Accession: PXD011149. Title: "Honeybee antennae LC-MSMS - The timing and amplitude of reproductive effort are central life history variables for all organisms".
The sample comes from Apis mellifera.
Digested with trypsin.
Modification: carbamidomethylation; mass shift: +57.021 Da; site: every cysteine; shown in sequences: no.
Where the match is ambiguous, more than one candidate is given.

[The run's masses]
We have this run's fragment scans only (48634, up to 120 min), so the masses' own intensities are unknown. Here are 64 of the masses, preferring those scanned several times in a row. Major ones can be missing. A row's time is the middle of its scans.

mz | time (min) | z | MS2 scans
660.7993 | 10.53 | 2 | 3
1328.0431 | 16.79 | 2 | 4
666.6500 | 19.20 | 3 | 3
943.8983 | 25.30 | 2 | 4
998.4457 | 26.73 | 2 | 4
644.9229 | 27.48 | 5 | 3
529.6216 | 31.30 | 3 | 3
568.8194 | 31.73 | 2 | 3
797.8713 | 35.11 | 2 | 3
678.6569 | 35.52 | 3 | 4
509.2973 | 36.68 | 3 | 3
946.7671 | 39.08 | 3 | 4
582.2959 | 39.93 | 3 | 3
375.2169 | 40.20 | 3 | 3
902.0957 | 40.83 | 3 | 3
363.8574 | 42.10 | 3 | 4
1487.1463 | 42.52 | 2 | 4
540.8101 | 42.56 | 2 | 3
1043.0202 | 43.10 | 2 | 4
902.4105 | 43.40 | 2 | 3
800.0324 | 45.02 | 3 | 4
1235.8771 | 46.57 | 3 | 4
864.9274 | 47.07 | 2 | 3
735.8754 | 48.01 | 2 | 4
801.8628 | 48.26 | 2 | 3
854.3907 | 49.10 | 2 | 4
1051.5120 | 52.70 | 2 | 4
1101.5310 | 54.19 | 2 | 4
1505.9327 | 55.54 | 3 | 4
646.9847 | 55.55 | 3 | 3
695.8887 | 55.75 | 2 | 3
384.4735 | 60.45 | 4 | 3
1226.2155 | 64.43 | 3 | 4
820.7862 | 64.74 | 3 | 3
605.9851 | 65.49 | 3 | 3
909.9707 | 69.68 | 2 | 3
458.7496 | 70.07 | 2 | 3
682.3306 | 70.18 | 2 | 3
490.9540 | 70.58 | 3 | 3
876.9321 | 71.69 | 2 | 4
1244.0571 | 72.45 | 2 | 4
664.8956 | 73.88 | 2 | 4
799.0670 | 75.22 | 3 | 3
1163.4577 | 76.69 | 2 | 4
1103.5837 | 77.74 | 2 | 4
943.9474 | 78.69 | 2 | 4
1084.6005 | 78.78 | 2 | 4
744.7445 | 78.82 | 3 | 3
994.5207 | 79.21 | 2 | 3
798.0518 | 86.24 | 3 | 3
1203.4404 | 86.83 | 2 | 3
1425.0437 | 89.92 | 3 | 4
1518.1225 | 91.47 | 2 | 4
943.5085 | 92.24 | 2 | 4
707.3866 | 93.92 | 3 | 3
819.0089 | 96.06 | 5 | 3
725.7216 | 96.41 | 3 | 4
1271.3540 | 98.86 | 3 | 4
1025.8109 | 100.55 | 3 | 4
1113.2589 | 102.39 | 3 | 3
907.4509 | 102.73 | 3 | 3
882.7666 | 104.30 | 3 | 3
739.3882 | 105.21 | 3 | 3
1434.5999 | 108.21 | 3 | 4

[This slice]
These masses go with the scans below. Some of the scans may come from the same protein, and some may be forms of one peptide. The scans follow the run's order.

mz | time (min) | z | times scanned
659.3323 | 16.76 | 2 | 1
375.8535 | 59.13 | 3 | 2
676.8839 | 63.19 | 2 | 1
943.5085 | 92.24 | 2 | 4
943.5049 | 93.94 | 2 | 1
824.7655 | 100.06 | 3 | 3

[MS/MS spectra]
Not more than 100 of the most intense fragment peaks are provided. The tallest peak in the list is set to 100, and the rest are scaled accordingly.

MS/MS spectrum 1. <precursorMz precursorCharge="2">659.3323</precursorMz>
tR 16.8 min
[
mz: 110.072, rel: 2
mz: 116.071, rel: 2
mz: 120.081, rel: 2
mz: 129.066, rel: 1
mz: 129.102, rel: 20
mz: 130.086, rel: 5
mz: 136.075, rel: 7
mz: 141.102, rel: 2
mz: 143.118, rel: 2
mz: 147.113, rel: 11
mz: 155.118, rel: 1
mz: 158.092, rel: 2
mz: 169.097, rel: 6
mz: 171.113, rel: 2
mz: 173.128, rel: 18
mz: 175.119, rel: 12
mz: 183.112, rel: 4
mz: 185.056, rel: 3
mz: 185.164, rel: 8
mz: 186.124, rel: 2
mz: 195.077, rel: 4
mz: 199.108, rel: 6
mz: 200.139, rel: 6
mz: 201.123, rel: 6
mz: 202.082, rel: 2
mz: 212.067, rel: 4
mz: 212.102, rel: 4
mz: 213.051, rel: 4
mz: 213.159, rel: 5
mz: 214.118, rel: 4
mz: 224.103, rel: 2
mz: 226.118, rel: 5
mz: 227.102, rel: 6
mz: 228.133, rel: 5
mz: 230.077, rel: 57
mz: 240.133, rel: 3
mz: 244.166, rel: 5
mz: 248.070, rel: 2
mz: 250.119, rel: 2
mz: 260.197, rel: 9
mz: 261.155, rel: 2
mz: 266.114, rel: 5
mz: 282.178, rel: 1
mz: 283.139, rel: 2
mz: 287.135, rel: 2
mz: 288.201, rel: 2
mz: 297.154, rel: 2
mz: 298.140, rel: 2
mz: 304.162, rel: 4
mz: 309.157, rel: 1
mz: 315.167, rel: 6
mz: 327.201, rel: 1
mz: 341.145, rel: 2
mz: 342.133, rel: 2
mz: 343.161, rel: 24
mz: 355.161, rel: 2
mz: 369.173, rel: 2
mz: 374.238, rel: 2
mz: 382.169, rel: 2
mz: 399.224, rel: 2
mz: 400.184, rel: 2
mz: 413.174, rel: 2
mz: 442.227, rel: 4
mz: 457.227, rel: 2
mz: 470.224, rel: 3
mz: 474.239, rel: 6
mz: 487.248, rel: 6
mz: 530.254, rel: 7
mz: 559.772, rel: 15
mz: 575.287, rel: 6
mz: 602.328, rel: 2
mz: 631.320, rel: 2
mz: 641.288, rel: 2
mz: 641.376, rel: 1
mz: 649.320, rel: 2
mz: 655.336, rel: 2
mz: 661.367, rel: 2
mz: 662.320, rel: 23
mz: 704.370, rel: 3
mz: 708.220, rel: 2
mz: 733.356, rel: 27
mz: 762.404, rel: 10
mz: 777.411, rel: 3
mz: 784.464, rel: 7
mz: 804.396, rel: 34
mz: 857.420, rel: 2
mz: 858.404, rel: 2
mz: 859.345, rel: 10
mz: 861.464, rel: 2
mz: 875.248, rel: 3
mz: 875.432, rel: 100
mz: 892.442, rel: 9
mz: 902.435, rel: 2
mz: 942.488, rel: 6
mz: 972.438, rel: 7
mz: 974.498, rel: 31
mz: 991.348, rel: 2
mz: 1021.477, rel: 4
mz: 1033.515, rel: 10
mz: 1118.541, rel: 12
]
Potential peptides:
1. DNLVAAASTGQGGR selected as M+1 (secure)
Source protein: Calcium-binding mitochondrial carrier protein Aralar1 isoform X1 (LOC408967, A0A7M7IRS6)
Fragment matches: {"143.118": "internal VA-CO", "158.092": "y1-NH3", "171.113": "internal VA", "175.119": "y1", "185.164": "internal LV-CO", "200.139": "internal NL-CO", "202.082": "a2", "212.067": "b2-H2O", "213.051": "b2-NH3", "213.159": "internal LV", "214.118": "internal AAA", "228.133": "internal NL", "230.077": "b2", "287.135": "internal TGQ", "315.167": "a3", "327.201": "internal NLV", "343.161": "b3", "442.227": "b4", "474.239": "y5", "575.287": "y6", "655.336": "b7", "662.320": "y7", "733.356": "y8", "804.396": "y9", "857.420": "y10-H2O", "858.404": "y10-NH3", "875.432": "y10", "974.498": "y11"}

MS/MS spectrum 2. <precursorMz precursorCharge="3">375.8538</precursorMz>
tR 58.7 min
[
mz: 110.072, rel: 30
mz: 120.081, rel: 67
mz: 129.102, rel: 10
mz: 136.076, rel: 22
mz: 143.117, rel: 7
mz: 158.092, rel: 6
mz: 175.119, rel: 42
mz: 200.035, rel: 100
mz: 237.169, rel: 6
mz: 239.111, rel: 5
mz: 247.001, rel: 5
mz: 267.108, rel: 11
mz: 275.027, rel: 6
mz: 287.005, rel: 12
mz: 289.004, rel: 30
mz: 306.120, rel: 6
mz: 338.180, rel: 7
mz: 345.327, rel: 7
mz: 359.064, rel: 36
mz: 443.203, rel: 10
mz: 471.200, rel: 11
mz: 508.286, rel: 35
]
Potential peptides:
1. HEGFFGLYR (probable)
Source protein: Calcium-binding mitochondrial carrier protein Aralar1 isoform X1 (LOC408967, A0A7M7IRS6)
Fragment matches: {"110.072": "H immonium", "120.081": "F immonium", "136.076": "Y immonium", "158.092": "y1-NH3", "175.119": "y1", "239.111": "a2", "267.108": "b2", "306.120": "b3-H2O", "338.180": "y2", "443.203": "a4", "471.200": "b4", "508.286": "y4"}

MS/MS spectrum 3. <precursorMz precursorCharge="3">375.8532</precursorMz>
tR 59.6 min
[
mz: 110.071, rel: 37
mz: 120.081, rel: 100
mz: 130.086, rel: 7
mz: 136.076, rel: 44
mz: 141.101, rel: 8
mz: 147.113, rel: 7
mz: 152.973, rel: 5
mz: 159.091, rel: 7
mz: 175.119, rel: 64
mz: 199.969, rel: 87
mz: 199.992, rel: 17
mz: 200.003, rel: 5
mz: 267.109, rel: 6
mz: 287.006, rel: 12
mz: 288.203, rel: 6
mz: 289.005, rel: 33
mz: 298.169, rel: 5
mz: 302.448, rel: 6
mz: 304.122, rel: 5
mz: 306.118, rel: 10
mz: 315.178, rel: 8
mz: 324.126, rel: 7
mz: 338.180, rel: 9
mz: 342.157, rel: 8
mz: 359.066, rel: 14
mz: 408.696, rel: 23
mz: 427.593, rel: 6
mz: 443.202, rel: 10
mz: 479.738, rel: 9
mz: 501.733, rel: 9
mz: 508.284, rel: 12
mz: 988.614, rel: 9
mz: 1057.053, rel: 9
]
The same precursor as scan 2. The peaks in common include scan 2's b2, y1, y2 and y4.
Potential peptides:
1. HEGFFGLYR (favoured)
Source protein: Calcium-binding mitochondrial carrier protein Aralar1 isoform X1 (LOC408967, A0A7M7IRS6), if the peptide is right
Fragment matches: {"110.071": "H immonium", "120.081": "F immonium", "136.076": "Y immonium", "175.119": "y1", "267.109": "b2", "306.118": "b3-H2O", "324.126": "b3", "338.180": "y2", "508.284": "y4"}

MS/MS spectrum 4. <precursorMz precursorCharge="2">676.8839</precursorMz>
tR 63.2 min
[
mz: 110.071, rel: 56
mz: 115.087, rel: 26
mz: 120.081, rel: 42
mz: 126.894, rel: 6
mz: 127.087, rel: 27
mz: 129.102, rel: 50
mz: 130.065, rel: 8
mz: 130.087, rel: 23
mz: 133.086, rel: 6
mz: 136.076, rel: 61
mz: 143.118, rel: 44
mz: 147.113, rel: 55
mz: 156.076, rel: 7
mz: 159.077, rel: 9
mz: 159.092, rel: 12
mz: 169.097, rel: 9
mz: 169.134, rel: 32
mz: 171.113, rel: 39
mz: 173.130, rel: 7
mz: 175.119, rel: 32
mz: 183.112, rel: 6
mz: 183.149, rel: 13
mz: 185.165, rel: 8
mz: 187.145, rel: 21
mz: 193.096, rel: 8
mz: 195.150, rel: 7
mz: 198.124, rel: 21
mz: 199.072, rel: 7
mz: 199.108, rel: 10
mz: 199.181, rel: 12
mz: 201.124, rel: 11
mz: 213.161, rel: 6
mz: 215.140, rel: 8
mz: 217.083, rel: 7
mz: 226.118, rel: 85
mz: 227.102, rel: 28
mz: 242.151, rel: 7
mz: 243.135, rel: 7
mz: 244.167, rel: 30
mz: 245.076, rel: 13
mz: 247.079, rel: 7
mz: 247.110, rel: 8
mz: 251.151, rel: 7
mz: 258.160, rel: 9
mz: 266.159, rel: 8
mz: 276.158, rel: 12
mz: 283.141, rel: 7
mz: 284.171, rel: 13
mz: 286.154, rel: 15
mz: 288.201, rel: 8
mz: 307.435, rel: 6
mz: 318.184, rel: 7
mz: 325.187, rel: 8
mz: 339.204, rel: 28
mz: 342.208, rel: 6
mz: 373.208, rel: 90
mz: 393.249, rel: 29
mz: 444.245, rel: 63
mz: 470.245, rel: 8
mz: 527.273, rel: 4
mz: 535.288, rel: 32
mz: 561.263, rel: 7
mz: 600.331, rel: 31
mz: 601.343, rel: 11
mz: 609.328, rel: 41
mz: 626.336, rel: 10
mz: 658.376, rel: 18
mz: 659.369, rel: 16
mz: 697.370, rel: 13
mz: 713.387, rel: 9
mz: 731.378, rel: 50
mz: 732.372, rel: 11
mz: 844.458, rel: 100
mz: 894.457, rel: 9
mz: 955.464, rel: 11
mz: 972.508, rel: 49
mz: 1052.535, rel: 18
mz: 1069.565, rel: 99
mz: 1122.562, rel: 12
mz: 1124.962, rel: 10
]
Potential peptides:
1. GLLPQLMGVAPEK (secure)
Source protein: Calcium-binding mitochondrial carrier protein Aralar1 isoform X1 (LOC408967, A0A7M7IRS6)
Fragment matches: {"129.102": "y1-H2O", "130.087": "y1-NH3", "143.118": "a2", "147.113": "y1", "171.113": "b2", "276.158": "y2", "325.187": "internal GVAP", "339.204": "internal LPQ", "373.208": "y3", "444.245": "y4", "470.245": "internal PQLM", "535.288": "y10++", "600.331": "y6", "626.336": "internal PQLMGV", "731.378": "y7", "844.458": "y8", "972.508": "y9", "1052.535": "y10-NH3", "1069.565": "y10"}

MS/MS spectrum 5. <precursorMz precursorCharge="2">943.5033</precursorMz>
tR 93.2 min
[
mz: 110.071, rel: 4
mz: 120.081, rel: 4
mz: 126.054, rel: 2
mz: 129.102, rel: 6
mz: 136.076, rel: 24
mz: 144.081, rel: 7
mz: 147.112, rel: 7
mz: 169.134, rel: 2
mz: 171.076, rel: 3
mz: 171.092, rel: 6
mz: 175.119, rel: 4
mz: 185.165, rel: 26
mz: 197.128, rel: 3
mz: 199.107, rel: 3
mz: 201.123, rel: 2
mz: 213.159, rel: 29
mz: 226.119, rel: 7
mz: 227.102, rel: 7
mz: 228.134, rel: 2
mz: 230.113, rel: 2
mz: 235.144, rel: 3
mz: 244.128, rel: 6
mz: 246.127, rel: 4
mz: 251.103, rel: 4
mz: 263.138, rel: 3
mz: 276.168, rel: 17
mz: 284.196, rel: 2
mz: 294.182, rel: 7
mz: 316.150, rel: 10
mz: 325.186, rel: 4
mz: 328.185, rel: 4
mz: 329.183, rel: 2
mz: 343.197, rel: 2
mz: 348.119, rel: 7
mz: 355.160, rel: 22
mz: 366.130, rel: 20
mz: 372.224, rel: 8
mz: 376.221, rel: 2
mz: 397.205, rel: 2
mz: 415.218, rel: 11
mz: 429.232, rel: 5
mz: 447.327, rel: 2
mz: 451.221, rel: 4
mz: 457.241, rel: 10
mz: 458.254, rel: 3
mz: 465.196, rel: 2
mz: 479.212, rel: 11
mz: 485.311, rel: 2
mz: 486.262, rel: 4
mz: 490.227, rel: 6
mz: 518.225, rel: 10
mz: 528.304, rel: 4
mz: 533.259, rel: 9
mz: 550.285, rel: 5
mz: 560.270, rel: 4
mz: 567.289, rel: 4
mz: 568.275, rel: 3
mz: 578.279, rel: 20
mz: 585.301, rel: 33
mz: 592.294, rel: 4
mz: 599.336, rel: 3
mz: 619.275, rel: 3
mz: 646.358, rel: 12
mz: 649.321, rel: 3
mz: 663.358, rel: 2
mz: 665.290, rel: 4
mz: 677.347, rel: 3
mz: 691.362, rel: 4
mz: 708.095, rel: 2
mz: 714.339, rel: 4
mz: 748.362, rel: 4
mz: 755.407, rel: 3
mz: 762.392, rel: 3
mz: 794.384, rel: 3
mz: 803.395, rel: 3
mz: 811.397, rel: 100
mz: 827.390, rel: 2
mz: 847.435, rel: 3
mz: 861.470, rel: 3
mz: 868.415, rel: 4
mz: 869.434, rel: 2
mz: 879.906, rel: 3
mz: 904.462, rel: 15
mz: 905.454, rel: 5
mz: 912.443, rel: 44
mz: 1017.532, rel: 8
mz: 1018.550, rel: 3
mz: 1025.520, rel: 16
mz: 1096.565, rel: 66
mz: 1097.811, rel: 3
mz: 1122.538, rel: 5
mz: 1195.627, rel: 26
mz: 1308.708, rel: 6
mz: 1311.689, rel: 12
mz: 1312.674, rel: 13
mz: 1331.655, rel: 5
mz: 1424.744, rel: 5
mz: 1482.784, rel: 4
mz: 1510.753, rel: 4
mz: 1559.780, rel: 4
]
Potential peptides:
1. IVYSDLVALTPEQYFK (secure)
Source protein: Calcium-binding mitochondrial carrier protein Aralar1 isoform X1 (LOC408967, A0A7M7IRS6)
Fragment matches: {"120.081": "F immonium", "129.102": "y1-H2O", "136.076": "Y immonium", "147.112": "y1", "185.165": "a2", "199.107": "internal TP", "213.159": "b2", "227.102": "internal PE", "235.144": "internal VY-CO", "251.103": "internal YS", "263.138": "internal VY", "276.168": "y2-H2O", "284.196": "internal LVA", "294.182": "y2", "316.150": "internal SDL", "328.185": "internal DLV", "348.119": "internal YSD-H2O", "355.160": "internal PEQ", "366.130": "internal YSD", "376.221": "b3", "415.218": "internal SDLV", "457.241": "y3", "465.196": "internal VYSD", "479.212": "internal YSDL", "518.225": "internal PEQY", "550.285": "a5", "560.270": "b5-H2O", "567.289": "y4-H2O", "568.275": "y4-NH3", "578.279": "b5", "585.301": "y4", "646.358": "y11-NH3++", "665.290": "internal PEQYF", "691.362": "b6", "714.339": "y5", "811.397": "y6", "861.470": "b8", "912.443": "y7", "1025.520": "y8", "1096.565": "y9", "1195.627": "y10", "1308.708": "y11", "1510.753": "y13"}

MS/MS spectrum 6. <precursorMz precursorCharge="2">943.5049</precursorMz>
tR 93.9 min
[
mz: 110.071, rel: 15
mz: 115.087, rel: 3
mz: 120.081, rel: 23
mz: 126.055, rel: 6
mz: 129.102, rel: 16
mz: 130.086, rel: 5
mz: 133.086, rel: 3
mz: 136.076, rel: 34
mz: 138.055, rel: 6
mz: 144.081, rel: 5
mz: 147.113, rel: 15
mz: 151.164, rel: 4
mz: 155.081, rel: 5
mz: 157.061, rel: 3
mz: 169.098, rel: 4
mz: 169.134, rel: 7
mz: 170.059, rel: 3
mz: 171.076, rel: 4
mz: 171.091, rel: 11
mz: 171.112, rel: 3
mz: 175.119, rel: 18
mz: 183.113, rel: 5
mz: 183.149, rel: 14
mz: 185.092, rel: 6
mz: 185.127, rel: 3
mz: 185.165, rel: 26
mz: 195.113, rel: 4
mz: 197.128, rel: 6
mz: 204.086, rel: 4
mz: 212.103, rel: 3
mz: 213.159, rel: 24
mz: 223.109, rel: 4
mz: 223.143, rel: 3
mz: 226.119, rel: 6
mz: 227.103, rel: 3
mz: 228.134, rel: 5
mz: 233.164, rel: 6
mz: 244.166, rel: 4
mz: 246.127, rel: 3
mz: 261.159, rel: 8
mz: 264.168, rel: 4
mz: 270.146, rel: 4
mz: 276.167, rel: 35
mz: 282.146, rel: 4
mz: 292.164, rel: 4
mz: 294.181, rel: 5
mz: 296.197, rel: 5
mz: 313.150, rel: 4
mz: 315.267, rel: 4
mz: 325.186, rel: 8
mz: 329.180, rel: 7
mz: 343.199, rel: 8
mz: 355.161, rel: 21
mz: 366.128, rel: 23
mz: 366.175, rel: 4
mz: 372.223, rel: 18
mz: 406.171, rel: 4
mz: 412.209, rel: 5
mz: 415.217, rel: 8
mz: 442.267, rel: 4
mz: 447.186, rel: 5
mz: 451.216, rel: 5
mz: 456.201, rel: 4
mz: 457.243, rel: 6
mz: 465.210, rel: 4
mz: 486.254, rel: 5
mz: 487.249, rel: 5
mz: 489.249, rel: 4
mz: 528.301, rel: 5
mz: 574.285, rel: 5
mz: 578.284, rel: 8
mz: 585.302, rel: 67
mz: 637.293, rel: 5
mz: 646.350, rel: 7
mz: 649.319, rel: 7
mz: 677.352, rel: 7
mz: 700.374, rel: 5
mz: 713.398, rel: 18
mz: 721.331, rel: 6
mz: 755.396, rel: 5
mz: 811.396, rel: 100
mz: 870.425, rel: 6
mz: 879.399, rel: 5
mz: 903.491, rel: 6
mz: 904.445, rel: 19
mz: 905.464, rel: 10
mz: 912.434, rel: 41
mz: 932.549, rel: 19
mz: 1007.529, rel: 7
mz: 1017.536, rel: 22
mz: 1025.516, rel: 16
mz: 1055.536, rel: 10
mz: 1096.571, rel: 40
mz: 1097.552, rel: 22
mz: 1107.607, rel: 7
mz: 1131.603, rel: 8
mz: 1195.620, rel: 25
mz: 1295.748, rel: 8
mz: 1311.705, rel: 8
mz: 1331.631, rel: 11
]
The same precursor as scan 5. The peaks in common include scan 5's y2, y3, y4, y6, y7, y8, y9 and y10.
Potential peptides:
1. IVYSDLVALTPEQYFK (secure)
Source protein: Calcium-binding mitochondrial carrier protein Aralar1 isoform X1 (LOC408967, A0A7M7IRS6)
Fragment matches: {"120.081": "F immonium", "129.102": "y1-H2O", "130.086": "y1-NH3", "136.076": "Y immonium", "147.113": "y1", "171.112": "internal VA", "185.127": "internal AL", "185.165": "a2", "213.159": "b2", "227.103": "internal PE", "294.181": "y2", "355.161": "internal PEQ", "366.128": "internal YSD", "415.217": "internal SDLV", "457.243": "y3", "578.284": "b5", "585.302": "y4", "646.350": "y11-NH3++", "811.396": "y6", "912.434": "y7", "1007.529": "y8-H2O", "1025.516": "y8", "1096.571": "y9", "1195.620": "y10"}

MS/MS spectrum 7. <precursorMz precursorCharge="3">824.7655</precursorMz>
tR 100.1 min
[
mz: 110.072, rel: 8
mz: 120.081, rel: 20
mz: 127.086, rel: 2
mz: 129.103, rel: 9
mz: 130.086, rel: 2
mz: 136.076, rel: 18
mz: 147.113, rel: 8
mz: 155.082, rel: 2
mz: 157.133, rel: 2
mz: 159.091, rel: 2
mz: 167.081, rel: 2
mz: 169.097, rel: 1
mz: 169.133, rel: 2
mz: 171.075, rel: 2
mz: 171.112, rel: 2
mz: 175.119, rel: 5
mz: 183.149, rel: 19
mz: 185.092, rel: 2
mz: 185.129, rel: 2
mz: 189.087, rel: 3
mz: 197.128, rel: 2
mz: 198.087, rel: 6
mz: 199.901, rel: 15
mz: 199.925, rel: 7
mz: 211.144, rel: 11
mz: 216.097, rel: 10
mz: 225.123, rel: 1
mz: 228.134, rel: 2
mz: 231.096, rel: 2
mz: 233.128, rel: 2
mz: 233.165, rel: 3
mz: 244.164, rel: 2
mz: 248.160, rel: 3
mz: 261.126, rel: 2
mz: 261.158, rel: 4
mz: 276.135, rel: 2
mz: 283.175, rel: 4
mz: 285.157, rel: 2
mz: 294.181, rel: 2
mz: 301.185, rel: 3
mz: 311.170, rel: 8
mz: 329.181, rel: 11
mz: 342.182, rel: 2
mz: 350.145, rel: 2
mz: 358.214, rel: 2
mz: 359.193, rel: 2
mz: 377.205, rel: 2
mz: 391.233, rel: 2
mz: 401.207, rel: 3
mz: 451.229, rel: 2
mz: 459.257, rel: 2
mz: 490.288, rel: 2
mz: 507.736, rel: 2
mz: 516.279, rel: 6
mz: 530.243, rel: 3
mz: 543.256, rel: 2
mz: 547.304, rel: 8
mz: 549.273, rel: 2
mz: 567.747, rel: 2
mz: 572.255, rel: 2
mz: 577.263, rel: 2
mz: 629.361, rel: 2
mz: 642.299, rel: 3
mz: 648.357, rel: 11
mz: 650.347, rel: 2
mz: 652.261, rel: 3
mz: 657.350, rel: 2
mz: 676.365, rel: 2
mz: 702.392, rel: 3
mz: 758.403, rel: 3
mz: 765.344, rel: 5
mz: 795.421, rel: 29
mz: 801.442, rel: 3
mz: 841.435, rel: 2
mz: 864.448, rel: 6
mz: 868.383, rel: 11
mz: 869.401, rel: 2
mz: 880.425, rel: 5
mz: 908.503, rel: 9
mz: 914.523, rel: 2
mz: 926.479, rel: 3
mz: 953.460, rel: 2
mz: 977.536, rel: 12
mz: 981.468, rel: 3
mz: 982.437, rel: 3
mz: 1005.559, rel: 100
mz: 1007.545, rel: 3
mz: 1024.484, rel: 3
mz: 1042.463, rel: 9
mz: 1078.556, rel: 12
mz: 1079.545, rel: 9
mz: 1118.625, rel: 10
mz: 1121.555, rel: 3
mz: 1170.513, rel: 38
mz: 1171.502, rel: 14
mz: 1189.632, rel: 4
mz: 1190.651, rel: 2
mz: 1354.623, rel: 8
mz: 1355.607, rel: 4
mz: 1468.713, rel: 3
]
Potential peptides:
1. STNPDHIGGYQIALPIFTGIETK (secure)
Source protein: Calcium-binding mitochondrial carrier protein Aralar1 isoform X1 (LOC408967, A0A7M7IRS6)
Fragment matches: {"110.072": "H immonium", "120.081": "F immonium", "129.103": "y1-H2O", "130.086": "y1-NH3", "136.076": "Y immonium", "147.113": "y1", "157.133": "internal IA-CO", "171.075": "b2-H2O", "171.112": "internal IG", "183.149": "internal LP-CO", "185.129": "internal IA", "189.087": "b2", "198.087": "internal TN-H2O", "211.144": "internal LP", "216.097": "internal TN", "228.134": "internal IGG", "231.096": "internal ET", "233.165": "internal IF-CO", "248.160": "y2", "261.158": "internal IF", "350.145": "internal PDH", "358.214": "internal PIF", "359.193": "y3-H2O", "377.205": "y3", "459.257": "internal PIFT", "490.288": "y4", "516.279": "internal PIFTG", "547.304": "y5", "629.361": "internal PIFTGI", "642.299": "b12++", "648.357": "y6", "652.261": "b6", "765.344": "b7", "795.421": "y7", "908.503": "y8", "1005.559": "y9", "1042.463": "b10", "1118.625": "y10", "1170.513": "b11", "1354.623": "b13"}

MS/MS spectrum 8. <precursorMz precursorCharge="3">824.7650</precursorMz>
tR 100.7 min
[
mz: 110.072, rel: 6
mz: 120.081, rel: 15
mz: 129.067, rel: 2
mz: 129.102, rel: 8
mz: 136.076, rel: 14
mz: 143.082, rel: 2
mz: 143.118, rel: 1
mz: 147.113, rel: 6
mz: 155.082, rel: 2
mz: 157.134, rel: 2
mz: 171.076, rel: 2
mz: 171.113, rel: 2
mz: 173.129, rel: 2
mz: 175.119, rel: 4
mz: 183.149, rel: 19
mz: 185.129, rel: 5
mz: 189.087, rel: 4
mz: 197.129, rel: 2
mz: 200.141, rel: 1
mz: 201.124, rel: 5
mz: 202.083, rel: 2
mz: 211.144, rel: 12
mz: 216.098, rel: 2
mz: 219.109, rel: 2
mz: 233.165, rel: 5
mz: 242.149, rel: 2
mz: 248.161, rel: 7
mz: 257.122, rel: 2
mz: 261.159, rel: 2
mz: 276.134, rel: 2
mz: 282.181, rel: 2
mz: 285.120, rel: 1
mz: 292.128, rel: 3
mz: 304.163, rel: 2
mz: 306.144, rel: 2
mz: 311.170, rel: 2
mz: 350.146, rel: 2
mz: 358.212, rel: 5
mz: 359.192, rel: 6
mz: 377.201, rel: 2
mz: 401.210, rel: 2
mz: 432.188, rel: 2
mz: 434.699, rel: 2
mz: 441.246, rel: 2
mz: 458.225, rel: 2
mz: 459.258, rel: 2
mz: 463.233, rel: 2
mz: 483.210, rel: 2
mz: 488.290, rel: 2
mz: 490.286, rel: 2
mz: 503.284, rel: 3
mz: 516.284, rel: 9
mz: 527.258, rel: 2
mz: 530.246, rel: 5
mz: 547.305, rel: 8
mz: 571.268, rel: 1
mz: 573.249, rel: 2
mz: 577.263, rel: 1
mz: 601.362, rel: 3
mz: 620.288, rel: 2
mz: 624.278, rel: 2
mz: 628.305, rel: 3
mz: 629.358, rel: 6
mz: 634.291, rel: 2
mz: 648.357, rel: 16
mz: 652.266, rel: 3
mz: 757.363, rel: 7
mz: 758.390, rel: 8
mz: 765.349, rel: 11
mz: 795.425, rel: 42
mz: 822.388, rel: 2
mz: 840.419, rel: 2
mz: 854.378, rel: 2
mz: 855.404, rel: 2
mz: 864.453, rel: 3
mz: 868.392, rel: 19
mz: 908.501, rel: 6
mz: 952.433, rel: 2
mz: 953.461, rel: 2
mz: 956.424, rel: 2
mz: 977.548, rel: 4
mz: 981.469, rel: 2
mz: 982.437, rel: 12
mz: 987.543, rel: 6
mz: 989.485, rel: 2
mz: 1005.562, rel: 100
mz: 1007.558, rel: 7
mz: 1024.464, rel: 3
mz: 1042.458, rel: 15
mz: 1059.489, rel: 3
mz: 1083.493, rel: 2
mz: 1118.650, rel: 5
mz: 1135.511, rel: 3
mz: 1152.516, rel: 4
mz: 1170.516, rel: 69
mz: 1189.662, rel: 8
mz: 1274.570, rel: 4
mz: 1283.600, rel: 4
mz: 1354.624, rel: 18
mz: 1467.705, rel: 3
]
The same precursor as scan 7. Shared peaks include scan 7's y3, y4, y5, y6, y7, y8, y9 and y10.
Potential peptides:
1. STNPDHIGGYQIALPIFTGIETK (secure)
Source protein: Calcium-binding mitochondrial carrier protein Aralar1 isoform X1 (LOC408967, A0A7M7IRS6)
Fragment matches: {"110.072": "H immonium", "120.081": "F immonium", "129.102": "y1-H2O", "136.076": "Y immonium", "143.118": "internal IG-CO", "147.113": "y1", "157.134": "internal IA-CO", "171.076": "b2-H2O", "171.113": "internal IG", "183.149": "internal LP-CO", "185.129": "internal IA", "189.087": "b2", "211.144": "internal LP", "216.098": "internal TN", "233.165": "internal IF-CO", "242.149": "internal QI", "248.161": "y2", "261.159": "internal IF", "282.181": "internal ALP", "285.120": "b3-H2O", "292.128": "internal YQ", "306.144": "internal FTG", "350.146": "internal PDH", "358.212": "internal PIF", "359.192": "y3-H2O", "377.201": "y3", "459.258": "internal PIFT", "463.233": "internal PDHI", "490.286": "y4", "503.284": "y9++", "516.284": "internal PIFTG", "547.305": "y5", "648.357": "y6", "652.266": "b6", "765.349": "b7", "795.425": "y7", "908.501": "y8", "987.543": "y9-H2O", "1005.562": "y9", "1024.464": "b10-H2O", "1042.458": "b10", "1118.650": "y10", "1152.516": "b11-H2O", "1170.516": "b11", "1189.662": "y11", "1283.600": "b12", "1354.624": "b13", "1467.705": "b14"}

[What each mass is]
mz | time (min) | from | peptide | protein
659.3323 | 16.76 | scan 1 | DNLVAAASTGQGGR selected as M+1 | Calcium-binding mitochondrial carrier protein Aralar1 isoform X1 (A0A7M7IRS6)
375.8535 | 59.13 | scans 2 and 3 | HEGFFGLYR | Calcium-binding mitochondrial carrier protein Aralar1 isoform X1 (A0A7M7IRS6)
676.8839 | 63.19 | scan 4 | GLLPQLMGVAPEK | Calcium-binding mitochondrial carrier protein Aralar1 isoform X1 (A0A7M7IRS6)
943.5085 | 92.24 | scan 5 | IVYSDLVALTPEQYFK | Calcium-binding mitochondrial carrier protein Aralar1 isoform X1 (A0A7M7IRS6)
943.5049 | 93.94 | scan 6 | IVYSDLVALTPEQYFK | Calcium-binding mitochondrial carrier protein Aralar1 isoform X1 (A0A7M7IRS6)
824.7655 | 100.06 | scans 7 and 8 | STNPDHIGGYQIALPIFTGIETK | Calcium-binding mitochondrial carrier protein Aralar1 isoform X1 (A0A7M7IRS6)

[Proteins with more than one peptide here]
- Scans 1, 2, 4, 5, 6, 7 and 8: 5 peptides of Calcium-binding mitochondrial carrier protein Aralar1 isoform X1 (LOC408967, A0A7M7IRS6). These scans cover residues 241-254, 339-354, 436-457 and 693-715 of its 731 residues. Scan 3 may belong here too.